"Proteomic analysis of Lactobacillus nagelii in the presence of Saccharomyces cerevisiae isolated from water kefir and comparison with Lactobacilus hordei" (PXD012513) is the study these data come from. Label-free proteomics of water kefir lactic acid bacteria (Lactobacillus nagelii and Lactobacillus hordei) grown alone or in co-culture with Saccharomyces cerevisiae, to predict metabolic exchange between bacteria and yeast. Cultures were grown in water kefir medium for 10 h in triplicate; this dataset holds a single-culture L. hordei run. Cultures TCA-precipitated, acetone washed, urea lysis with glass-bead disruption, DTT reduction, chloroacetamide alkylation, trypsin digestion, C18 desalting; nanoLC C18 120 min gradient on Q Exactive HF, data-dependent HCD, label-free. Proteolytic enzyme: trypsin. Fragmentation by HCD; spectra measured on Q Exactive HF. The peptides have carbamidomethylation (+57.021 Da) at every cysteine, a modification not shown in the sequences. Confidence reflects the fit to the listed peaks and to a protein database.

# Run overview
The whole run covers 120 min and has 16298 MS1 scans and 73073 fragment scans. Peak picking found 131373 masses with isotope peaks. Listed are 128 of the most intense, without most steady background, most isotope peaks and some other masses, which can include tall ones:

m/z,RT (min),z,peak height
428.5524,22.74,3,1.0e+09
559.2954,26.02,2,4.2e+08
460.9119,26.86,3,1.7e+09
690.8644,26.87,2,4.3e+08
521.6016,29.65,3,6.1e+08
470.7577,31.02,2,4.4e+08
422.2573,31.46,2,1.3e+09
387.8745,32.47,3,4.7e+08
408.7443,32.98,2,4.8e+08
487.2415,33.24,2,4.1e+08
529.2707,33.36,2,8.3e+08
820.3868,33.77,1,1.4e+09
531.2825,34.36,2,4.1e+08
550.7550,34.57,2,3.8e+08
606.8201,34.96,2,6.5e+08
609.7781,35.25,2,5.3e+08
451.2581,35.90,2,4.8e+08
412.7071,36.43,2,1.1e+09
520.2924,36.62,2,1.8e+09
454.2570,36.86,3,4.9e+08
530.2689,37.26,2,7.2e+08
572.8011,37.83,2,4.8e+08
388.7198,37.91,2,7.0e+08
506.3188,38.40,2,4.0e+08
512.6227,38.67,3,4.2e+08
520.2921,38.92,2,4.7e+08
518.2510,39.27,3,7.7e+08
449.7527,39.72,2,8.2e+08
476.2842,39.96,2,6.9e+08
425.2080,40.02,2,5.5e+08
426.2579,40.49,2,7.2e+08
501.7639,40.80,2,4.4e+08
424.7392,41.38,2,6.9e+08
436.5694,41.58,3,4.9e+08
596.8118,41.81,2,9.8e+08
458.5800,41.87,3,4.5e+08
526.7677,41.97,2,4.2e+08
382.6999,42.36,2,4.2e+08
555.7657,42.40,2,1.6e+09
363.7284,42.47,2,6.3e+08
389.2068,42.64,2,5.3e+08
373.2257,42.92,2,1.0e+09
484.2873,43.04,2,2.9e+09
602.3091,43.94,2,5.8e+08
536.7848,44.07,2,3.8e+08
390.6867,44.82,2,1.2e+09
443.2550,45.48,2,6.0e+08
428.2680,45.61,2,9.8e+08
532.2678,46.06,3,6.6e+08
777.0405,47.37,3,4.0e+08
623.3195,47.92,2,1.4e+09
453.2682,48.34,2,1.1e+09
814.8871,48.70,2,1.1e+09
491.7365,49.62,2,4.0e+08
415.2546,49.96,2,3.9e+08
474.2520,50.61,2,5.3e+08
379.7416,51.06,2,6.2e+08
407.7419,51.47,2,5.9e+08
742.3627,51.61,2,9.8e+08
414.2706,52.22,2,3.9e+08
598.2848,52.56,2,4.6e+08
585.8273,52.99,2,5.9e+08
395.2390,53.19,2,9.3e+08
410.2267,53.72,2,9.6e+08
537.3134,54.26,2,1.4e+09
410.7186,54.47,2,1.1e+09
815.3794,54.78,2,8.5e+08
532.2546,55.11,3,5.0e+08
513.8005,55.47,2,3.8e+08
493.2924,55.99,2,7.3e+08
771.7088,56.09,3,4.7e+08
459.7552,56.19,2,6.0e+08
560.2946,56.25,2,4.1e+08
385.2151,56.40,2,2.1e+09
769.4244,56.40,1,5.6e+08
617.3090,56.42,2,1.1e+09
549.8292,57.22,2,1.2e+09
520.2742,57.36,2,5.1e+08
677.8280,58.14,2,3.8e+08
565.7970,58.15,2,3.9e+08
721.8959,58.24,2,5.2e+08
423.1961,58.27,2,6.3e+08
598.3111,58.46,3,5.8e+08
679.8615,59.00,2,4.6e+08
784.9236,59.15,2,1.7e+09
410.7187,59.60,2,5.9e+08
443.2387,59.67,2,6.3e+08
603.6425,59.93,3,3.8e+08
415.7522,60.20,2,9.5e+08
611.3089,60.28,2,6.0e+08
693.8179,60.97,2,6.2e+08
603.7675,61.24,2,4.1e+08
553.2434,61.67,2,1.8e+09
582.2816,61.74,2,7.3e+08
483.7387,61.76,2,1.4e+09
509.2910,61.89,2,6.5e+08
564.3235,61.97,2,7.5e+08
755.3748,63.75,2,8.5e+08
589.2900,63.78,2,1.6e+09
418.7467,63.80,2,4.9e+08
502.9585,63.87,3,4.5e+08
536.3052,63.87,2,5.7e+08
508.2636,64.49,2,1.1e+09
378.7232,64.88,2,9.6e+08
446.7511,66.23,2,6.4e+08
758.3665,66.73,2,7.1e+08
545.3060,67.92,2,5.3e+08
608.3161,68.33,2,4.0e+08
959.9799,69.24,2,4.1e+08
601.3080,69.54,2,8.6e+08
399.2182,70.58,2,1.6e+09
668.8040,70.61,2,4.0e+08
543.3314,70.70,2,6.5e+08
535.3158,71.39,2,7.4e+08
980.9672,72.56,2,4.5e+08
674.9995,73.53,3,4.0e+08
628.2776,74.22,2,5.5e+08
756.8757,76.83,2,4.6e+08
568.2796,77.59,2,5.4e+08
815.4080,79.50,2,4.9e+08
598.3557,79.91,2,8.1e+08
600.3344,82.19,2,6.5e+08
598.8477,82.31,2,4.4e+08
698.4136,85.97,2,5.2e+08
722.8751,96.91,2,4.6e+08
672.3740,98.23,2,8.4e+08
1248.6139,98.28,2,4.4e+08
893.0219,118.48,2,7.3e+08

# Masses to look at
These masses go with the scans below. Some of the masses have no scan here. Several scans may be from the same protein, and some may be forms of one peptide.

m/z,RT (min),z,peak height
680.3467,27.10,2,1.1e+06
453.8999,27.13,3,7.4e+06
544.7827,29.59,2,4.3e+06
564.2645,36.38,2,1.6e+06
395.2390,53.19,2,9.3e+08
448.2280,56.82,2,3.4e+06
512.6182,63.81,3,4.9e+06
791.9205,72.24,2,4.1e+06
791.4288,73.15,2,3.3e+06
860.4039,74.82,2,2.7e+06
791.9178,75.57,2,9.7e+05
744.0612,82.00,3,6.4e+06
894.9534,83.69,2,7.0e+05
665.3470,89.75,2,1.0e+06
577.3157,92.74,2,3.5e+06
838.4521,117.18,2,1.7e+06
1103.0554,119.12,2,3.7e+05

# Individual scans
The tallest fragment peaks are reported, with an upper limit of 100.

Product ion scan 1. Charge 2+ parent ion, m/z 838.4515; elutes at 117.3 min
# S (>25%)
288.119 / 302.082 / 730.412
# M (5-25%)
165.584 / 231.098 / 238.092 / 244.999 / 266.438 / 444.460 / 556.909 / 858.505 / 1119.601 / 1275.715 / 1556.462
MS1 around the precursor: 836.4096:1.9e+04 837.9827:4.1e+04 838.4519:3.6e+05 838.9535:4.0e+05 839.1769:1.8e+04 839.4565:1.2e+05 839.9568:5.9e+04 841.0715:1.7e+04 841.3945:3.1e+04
Interpreted peaks: 730.41 (y6); 1119.60 (y9 +EFI); 1275.72 (y11 +GV); 231.10 (b2 +TE); 288.12 (b3 +G)
Rank 1: TEGIGVEFIPPFLEK
ID confidence: probable

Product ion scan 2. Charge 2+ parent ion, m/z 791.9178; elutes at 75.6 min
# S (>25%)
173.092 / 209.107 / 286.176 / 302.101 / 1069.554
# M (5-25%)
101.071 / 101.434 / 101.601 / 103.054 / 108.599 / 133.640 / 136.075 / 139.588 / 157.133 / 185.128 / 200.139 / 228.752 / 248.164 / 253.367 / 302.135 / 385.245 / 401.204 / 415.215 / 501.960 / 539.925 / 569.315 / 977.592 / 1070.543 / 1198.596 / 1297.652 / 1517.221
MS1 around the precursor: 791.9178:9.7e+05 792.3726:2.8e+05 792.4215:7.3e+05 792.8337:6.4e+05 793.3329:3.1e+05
Interpreted peaks: 1069.55 (y11); 1198.60 (y12 +E); 173.09 (b2 +TA); 286.18 (b3 +I); 385.25 (b4 +V); 157.13 (AI-CO internal); 185.13 (AI internal)
Rank 1: TAIVEPEGSILN[Deamidated]GGPK
ID confidence: likely

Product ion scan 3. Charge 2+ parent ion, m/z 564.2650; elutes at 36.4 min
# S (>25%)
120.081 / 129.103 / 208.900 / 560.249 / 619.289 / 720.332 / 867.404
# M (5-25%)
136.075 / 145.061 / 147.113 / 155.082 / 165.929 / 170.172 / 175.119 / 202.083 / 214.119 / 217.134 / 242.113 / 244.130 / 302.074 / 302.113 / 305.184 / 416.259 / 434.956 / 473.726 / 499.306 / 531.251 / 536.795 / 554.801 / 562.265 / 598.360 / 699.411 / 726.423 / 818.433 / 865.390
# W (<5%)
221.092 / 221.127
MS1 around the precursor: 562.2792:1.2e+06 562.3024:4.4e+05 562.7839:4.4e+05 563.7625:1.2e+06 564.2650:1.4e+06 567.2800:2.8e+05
Interpreted peaks: -
Rank 1: unidentified

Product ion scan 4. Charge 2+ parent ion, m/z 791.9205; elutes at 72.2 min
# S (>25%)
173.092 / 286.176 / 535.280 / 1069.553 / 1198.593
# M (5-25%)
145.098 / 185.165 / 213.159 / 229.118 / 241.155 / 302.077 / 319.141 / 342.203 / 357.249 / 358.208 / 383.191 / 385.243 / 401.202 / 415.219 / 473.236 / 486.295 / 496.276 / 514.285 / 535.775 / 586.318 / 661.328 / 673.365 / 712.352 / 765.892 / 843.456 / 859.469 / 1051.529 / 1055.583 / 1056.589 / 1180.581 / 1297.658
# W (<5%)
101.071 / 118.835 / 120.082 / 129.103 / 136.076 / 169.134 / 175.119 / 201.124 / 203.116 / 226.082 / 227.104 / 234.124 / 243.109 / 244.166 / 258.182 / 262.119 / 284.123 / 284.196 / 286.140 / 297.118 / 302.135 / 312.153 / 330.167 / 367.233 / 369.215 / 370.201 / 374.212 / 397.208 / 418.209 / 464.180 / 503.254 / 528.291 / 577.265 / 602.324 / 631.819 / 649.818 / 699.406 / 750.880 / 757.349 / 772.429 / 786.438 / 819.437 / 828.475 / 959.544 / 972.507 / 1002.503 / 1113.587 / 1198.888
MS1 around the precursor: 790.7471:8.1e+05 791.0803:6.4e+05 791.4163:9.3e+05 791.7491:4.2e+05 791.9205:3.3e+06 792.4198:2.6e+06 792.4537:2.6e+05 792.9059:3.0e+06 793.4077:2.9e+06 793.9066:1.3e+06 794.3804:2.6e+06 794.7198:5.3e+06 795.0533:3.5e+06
Interpreted peaks: 244.17 (y2 +PK); 358.21 (y4 +GG); 473.24 (y5 +N[Deamidated]); 586.32 (y6 +L); 699.41 (y7 +I); 786.44 (y8 +S); 843.46 (y9 +G); 972.51 (y10 +E); 1069.55 (y11 +P); 535.28 (y11++); 1198.59 (y12 +E); 1297.66 (y13 +V); 173.09 (b2 +TA); 286.18 (b3 +I); 385.24 (b4 +V); 514.29 (b5 +E); 129.10 (y1-H2O); 1180.58 (y12-H2O); 367.23 (b4-H2O); 496.28 (b5-H2O); 145.10 (a2); 258.18 (a3); 357.25 (a4); 486.30 (a5); 185.17 (IV-CO internal); 201.12 (SI internal); 213.16 (IV internal); 227.10 (EP internal); 229.12 (VE internal); 284.12 (PEG internal); 284.20 (AIV internal); 286.14 (LN[Deamidated]G internal); 342.20 (IVE internal)
Rank 1: TAIVEPEGSILN[Deamidated]GGPK
ID confidence: confident

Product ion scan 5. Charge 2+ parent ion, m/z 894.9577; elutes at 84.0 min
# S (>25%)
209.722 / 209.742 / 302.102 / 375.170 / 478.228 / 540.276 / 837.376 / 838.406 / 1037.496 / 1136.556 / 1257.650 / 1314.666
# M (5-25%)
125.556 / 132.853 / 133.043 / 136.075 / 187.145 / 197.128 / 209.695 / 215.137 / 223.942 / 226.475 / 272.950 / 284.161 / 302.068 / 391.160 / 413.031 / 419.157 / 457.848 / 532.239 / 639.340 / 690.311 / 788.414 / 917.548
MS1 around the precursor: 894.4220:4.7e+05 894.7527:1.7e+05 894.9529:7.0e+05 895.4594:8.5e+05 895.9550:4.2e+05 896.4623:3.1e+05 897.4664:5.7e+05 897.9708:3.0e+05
Interpreted peaks: 478.23 (y4); 690.31 (y6 +PD); 837.38 (y7 +F); 1037.50 (y9 +TV); 1136.56 (y10 +V); 838.41 (y16++); 540.28 (b6)
Rank 1: LPAGSNIVTVFPDSSER
ID confidence: probable

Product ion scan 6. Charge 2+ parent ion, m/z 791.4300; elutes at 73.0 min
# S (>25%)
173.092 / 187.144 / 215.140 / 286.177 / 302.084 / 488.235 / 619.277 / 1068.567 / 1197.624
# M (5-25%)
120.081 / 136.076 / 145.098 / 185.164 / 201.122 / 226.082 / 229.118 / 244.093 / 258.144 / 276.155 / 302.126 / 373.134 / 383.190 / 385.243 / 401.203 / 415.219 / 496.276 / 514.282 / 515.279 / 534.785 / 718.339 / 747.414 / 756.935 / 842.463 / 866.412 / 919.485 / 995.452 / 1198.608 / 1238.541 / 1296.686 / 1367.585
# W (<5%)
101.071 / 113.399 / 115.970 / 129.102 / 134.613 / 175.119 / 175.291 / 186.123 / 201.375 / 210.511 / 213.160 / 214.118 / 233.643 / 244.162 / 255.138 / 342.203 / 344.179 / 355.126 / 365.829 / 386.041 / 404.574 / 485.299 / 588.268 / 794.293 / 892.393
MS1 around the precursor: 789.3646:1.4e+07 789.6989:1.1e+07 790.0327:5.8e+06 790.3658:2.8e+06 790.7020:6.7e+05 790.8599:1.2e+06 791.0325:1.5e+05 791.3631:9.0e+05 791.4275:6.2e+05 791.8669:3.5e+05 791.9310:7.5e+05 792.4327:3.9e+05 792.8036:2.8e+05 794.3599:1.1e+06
Relative to scan 4, this peptide measures about 0.98 Da lighter. Shared peaks include that scan's b2, b3, b4, b5 and y2. Shifted by that mass, divided by the ion's charge: that scan's y9 to 842.46, y11 to 1068.57, y11++ to 534.79, y12 to 1197.62, y13 to 1296.69.
Interpreted peaks: 244.16 (y2 +PK); 842.46 (y9); 1068.57 (y11 +PE); 534.79 (y11++); 1197.62 (y12 +E); 1296.69 (y13 +V); 173.09 (b2 +TA); 286.18 (b3 +I); 385.24 (b4 +V); 514.28 (b5 +E); 129.10 (y1-H2O); 496.28 (b5-H2O); 866.41 (b9-H2O); 145.10 (a2); 258.14 (GSI internal); 342.20 (IVE internal)
Rank 1: TAIVEPEGSILNGGPK
ID confidence: probable
Another precursor seems to contribute: TLENEEFVMPDEK (2+), giving 215.14 (b2); 276.16 (y2); 344.18 (b3); 488.24 (y4); 619.28 (y5); 718.34 (y6)

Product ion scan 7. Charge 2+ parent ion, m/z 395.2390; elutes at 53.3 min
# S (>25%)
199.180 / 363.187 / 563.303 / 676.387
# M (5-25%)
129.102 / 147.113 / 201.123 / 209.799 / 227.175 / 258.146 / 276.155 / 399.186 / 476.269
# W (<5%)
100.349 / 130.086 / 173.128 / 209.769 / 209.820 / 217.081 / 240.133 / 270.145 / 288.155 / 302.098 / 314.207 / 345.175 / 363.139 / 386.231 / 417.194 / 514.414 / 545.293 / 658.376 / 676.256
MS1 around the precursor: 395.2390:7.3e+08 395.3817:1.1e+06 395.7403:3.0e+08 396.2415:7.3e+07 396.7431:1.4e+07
Interpreted peaks: 147.11 (y1 +K); 363.19 (y3 +DT); 476.27 (y4 +I); 563.30 (y5 +S); 676.39 (y6 +L); 227.18 (b2 +LL); 314.21 (b3 +S); 129.10 (y1-H2O); 130.09 (y1-NH3); 345.18 (y3-H2O); 545.29 (y5-H2O); 658.38 (y6-H2O); 199.18 (a2); 386.23 (p-H2O++); 173.13 (LS-CO internal); 201.12 (LS internal); 217.08 (DT internal); 417.19 (SIDT internal)
Rank 1: LLSIDTK
ID confidence: possible
Competing matches: ILSLDTK (possible)
Leucine and isoleucine cannot be told apart here.

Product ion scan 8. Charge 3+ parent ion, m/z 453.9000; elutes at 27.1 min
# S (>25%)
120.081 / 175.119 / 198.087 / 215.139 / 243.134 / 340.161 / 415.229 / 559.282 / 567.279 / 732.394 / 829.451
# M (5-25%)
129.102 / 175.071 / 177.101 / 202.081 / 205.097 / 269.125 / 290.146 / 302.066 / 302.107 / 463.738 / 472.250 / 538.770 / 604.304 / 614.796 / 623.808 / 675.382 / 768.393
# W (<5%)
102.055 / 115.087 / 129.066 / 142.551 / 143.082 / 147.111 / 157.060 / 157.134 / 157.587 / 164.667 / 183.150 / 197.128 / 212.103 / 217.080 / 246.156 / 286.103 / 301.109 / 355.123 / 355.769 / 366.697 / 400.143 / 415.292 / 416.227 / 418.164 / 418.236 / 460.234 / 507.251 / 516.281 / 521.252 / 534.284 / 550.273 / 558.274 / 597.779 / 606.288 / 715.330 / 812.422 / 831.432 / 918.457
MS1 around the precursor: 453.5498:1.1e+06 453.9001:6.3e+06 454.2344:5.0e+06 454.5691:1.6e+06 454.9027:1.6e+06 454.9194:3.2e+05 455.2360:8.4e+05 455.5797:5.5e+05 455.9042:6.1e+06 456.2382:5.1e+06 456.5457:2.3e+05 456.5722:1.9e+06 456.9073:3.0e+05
Interpreted peaks: 175.12 (y1 +R); 290.15 (y2 +D); 418.24 (y3 +K); 675.38 (y6 +GSI); 732.39 (y7 +G); 366.70 (y7++); 829.45 (y8 +P); 415.23 (y8++); 472.25 (y9++ +N); 559.28 (y11++ +SS); 623.81 (y12++ +E); 243.13 (b2 +IE); 812.42 (y8-NH3); 463.74 (y9-NH3++); 507.25 (y10-NH3++); 550.27 (y11-H2O++); 614.80 (y12-H2O++); 215.14 (a2); 157.06 (SS-H2O internal); 175.07 (SS internal); 202.08 (SN internal); 212.10 (NP internal); 217.08 (ES internal); 269.13 (NPG internal); 102.06 (imm E)
Rank 1: IESSNPGGSIKDR
ID confidence: confident

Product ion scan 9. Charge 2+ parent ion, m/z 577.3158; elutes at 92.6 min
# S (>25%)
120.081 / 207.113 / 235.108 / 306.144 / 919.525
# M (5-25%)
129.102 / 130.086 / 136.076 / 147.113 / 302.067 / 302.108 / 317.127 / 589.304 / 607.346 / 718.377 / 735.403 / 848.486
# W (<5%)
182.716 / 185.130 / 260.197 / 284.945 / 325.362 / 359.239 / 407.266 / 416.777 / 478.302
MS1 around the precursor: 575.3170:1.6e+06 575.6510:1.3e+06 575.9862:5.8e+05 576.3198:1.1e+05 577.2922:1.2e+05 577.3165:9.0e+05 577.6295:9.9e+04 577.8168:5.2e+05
Interpreted peaks: 147.11 (y1 +K); 260.20 (y2 +L); 407.27 (y3 +F); 478.30 (y4 +A); 607.35 (y5 +E); 735.40 (y6 +Q); 848.49 (y7 +L); 919.53 (y8 +A); 235.11 (b2 +SF); 306.14 (b3 +A); 129.10 (y1-H2O); 130.09 (y1-NH3); 718.38 (y6-NH3); 207.11 (a2); 120.08 (imm F)
Rank 1: SFALQEAFLK
ID confidence: confident

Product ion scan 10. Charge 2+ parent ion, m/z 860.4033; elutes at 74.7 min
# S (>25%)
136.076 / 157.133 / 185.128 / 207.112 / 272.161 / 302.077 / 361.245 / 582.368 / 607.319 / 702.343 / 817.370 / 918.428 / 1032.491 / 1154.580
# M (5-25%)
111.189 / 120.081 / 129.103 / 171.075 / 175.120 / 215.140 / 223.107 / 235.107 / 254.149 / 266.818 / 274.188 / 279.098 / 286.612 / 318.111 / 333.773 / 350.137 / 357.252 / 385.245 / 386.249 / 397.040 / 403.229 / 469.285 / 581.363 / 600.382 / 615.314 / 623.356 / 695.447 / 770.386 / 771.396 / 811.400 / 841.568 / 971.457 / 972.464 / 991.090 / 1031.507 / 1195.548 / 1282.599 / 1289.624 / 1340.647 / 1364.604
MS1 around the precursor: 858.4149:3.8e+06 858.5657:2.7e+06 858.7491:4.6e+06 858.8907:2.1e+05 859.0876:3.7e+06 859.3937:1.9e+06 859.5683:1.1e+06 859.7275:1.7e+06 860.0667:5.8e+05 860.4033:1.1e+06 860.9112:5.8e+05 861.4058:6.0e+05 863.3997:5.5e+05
Interpreted peaks: -
Rank 1: no peptide assigned
Several fragments fit a peptide of similar m/z: ALSMTGGHGDGPNVSYLTDSPDEVR (3+), giving 175.12 (y1); 185.13 (b2); 272.16 (b3); 274.19 (y2); 403.23 (y3); 702.34 (y6); 817.37 (y7); 1031.51 (y9)

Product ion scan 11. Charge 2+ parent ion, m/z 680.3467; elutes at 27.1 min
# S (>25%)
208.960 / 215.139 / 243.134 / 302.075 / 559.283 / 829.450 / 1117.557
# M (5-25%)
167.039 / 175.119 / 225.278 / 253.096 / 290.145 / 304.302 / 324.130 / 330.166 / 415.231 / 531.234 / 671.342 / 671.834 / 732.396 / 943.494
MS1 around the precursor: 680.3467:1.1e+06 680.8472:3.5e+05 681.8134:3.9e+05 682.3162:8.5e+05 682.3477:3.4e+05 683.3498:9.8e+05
The same neutral mass as scan 8, at another charge and at about the same time. The peaks in common include scan 8's b2, y1, y2, y7, y8, y8++ and y11++.
Interpreted peaks: 175.12 (y1 +R); 290.15 (y2 +D); 732.40 (y7); 829.45 (y8 +P); 415.23 (y8++); 943.49 (y9 +N); 1117.56 (y11 +SS); 559.28 (y11++); 243.13 (b2 +IE); 330.17 (b3 +S); 531.23 (b5 +SN); 215.14 (a2); 671.34 (p-H2O++); 671.83 (p-NH3++)
Rank 1: IESSNPGGSIKDR
ID confidence: confident

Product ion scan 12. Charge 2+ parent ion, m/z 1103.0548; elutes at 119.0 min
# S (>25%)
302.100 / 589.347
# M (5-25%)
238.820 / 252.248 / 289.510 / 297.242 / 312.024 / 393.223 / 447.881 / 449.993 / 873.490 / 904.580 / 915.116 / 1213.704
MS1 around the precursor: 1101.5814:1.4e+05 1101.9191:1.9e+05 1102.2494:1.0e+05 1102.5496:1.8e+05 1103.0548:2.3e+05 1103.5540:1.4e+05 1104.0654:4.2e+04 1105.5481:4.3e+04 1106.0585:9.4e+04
Interpreted peaks: 393.22 (y3 +FAR); 589.35 (y5 +PV); 873.49 (y8 +NGL); 1213.70 (y11 +NLL)
Rank 1: VDEFEGNAENLLNGLPVFAR at M+1
ID confidence: possible

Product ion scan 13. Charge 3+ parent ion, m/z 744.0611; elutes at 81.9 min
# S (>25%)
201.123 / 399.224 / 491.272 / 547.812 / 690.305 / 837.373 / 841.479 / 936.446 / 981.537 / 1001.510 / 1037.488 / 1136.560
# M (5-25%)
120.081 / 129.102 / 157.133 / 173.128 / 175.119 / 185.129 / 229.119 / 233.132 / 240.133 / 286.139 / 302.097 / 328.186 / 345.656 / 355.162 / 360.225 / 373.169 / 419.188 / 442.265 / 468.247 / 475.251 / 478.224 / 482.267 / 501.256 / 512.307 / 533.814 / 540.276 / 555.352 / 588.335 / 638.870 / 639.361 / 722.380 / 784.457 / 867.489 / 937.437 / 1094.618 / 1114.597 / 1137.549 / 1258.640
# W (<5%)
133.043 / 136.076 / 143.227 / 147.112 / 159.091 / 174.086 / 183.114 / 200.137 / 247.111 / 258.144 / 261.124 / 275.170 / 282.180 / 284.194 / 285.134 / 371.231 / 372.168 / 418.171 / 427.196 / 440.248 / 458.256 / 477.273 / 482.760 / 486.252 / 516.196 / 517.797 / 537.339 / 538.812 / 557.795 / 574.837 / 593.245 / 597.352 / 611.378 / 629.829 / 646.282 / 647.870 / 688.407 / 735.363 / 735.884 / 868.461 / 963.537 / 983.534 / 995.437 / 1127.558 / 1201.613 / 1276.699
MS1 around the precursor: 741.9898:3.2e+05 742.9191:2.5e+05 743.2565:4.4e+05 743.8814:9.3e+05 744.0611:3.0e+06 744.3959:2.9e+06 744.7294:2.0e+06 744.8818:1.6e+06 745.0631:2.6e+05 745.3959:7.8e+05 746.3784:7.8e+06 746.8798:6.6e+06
Against scan 5, this peptide measures about 441.26 Da heavier. The peaks in common include scan 5's y4, y6, y7, y9 and y10. Moved by the same mass: scan 5's b6 to 981.54 (b10 here).
Interpreted peaks: 175.12 (y1 +R); 478.22 (y4 +SSE); 593.25 (y5 +D); 690.31 (y6 +P); 345.66 (y6++); 837.37 (y7 +F); 419.19 (y7++); 936.45 (y8 +V); 1037.49 (y9 +T); 1136.56 (y10 +V); 185.13 (b2 +LA); 442.27 (b4 +EK); 555.35 (b5 +L); 867.49 (b9); 981.54 (b10 +N); 491.27 (b10++); 1094.62 (b11 +I); 547.81 (b11++); 597.35 (b12++ +V); 647.87 (b13++ +T); 537.34 (b5-H2O); 482.27 (b10-H2O++); 482.76 (b10-NH3++); 538.81 (b11-H2O++); 588.34 (b12-H2O++); 638.87 (b13-H2O++); 639.36 (b13-NH3++); 688.41 (b14-H2O++); 868.46 (b17-NH3++); 157.13 (a2); 173.13 (VT-CO internal); 183.11 (VT-H2O internal); 201.12 (VT internal); 240.13 (EK-H2O internal); 258.14 (EK internal); 282.18 (LPA internal); 371.23 (EKL internal); 427.20 (PAGSN internal); 516.20 (PDSSE internal); 540.28 (PAGSNI internal); 120.08 (imm F)
Rank 1: LAEKLPAGSNIVTVFPDSSER
ID confidence: confident

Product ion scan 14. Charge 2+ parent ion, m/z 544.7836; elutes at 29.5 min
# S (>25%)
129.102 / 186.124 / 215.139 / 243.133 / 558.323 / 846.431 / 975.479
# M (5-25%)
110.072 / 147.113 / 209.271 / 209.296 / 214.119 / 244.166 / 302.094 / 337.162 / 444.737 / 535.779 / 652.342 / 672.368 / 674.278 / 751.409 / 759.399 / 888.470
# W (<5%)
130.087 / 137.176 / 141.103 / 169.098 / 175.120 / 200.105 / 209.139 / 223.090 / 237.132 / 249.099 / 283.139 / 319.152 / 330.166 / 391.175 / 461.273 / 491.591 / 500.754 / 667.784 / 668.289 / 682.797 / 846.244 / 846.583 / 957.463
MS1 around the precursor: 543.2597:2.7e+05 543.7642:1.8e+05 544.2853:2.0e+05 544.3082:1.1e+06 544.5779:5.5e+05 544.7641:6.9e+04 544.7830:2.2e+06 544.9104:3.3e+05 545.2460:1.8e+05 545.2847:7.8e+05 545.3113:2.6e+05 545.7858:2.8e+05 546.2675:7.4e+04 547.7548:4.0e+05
Relative to scan 8, the neutral mass is about 271.13 Da lighter. Shared peaks include that scan's b2. Moved by the same mass: scan 8's y3 to 147.11 (y1 here), y7 to 461.27 (y5 here), y8 to 558.32 (y6 here).
Interpreted peaks: 147.11 (y1 +K); 461.27 (y5); 558.32 (y6 +P); 672.37 (y7 +N); 759.40 (y8 +S); 846.43 (y9 +S); 975.48 (y10 +E); 243.13 (b2 +IE); 330.17 (b3 +S); 129.10 (y1-H2O); 130.09 (y1-NH3); 957.46 (y10-H2O); 668.29 (b7-NH3); 215.14 (a2); 535.78 (p-H2O++)
Rank 1: IESSNPGGSIK
ID confidence: confident

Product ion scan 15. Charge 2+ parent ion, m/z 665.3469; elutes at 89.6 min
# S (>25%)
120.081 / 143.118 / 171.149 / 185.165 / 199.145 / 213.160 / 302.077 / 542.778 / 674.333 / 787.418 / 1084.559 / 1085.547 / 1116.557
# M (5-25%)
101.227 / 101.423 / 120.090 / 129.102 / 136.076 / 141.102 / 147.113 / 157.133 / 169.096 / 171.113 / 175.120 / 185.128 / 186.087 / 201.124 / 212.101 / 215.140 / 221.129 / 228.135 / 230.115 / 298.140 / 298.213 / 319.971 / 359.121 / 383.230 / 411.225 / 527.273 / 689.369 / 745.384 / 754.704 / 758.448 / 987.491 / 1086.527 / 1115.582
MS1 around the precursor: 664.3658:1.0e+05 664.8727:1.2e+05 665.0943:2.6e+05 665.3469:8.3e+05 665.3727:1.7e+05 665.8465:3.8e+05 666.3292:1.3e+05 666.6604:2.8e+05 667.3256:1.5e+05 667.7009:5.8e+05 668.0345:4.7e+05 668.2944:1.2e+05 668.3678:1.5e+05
Interpreted peaks: -
Rank 1: unassigned

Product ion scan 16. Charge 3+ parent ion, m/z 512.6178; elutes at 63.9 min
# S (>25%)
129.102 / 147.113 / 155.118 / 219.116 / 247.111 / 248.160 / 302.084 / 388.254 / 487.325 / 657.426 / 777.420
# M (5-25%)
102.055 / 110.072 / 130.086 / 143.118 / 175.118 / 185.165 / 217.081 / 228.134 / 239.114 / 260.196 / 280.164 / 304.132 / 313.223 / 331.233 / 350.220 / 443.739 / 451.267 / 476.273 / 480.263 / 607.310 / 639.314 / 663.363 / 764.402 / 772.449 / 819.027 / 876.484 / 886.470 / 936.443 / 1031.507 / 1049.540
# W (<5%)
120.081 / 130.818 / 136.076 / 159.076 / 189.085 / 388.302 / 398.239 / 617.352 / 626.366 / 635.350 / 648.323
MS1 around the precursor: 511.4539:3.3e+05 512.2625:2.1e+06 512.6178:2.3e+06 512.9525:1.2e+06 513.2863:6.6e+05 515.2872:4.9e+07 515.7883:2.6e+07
Interpreted peaks: 147.11 (y1 +K); 260.20 (y2 +I); 331.23 (y3 +A); 388.25 (y4 +G); 487.33 (y5 +V); 657.43 (y7 +GI); 772.45 (y8 +D); 350.22 (b3 +IVH); 451.27 (b4 +T); 635.35 (b6 +PS); 764.40 (b7 +E); 936.44 (b9 +DG); 1049.54 (b10 +I); 129.10 (y1-H2O); 130.09 (y1-NH3); 313.22 (y3-H2O); 1031.51 (b10-H2O); 185.17 (a2); 189.09 (SE-CO internal); 217.08 (SE internal); 228.13 (VGA internal); 239.11 (HT internal); 102.06 (imm E); 110.07 (imm H)
Rank 1: IVHTPSEDGIVGAIK
ID confidence: confident
Another precursor seems to contribute: M[Oxidation]VGIMLDTK (2+), giving 247.11 (b2); 248.16 (y2); 304.13 (b3); 476.27 (y4); 607.31 (y5); 777.42 (y7); 876.48 (y8)

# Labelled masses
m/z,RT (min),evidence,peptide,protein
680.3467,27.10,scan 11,IESSNPGGSIKDR,Cysteine synthase (A0A3Q8CSX2)
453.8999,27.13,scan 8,IESSNPGGSIKDR,Cysteine synthase (A0A3Q8CSX2)
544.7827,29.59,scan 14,IESSNPGGSIK,Cysteine synthase (A0A3Q8CSX2)
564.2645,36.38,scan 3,unknown,-
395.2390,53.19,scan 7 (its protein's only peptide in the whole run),LLSIDTK (I or L uncertain),ARO10 (rests on one peptide)
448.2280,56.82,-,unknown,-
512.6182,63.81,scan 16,IVHTPSEDGIVGAIK,Cysteine synthase (A0A3Q8CSX2)
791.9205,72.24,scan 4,TAIVEPEGSILN[Deamidated]GGPK,Cysteine synthase (A0A3Q8CSX2)
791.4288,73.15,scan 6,TAIVEPEGSILNGGPK,Cysteine synthase (A0A3Q8CSX2)
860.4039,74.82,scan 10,unknown,-
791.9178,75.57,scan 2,TAIVEPEGSILN[Deamidated]GGPK (uncertain),"Cysteine synthase (A0A3Q8CSX2), if the peptide is right"
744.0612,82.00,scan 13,LAEKLPAGSNIVTVFPDSSER,Cysteine synthase (A0A3Q8CSX2)
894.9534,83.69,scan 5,LPAGSNIVTVFPDSSER,Cysteine synthase (A0A3Q8CSX2)
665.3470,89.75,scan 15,unknown,-
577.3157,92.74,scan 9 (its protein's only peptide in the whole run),SFALQEAFLK,Tyrosine-protein phosphatase (A0A3Q8CZF9) (rests on one peptide)
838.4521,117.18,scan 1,TEGIGVEFIPPFLEK,Cysteine synthase (A0A3Q8CSX2)
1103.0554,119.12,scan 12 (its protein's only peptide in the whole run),VDEFEGNAENLLNGLPVFAR at M+1 (uncertain),"Tyrosine-protein phosphatase (A0A3Q8CZF9), if the peptide is right (rests on one peptide)"

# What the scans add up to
- Scans 1, 4, 5, 6, 8, 11, 13, 14 and 16: 7 peptides of Cysteine synthase (BSQ49_06495, A0A3Q8CSX2, Liquorilactobacillus hordei). These scans cover residues 32-44, 111-125, 200-215, 220-234 and 277-297 of its 305 residues. Scan 2 may belong here too.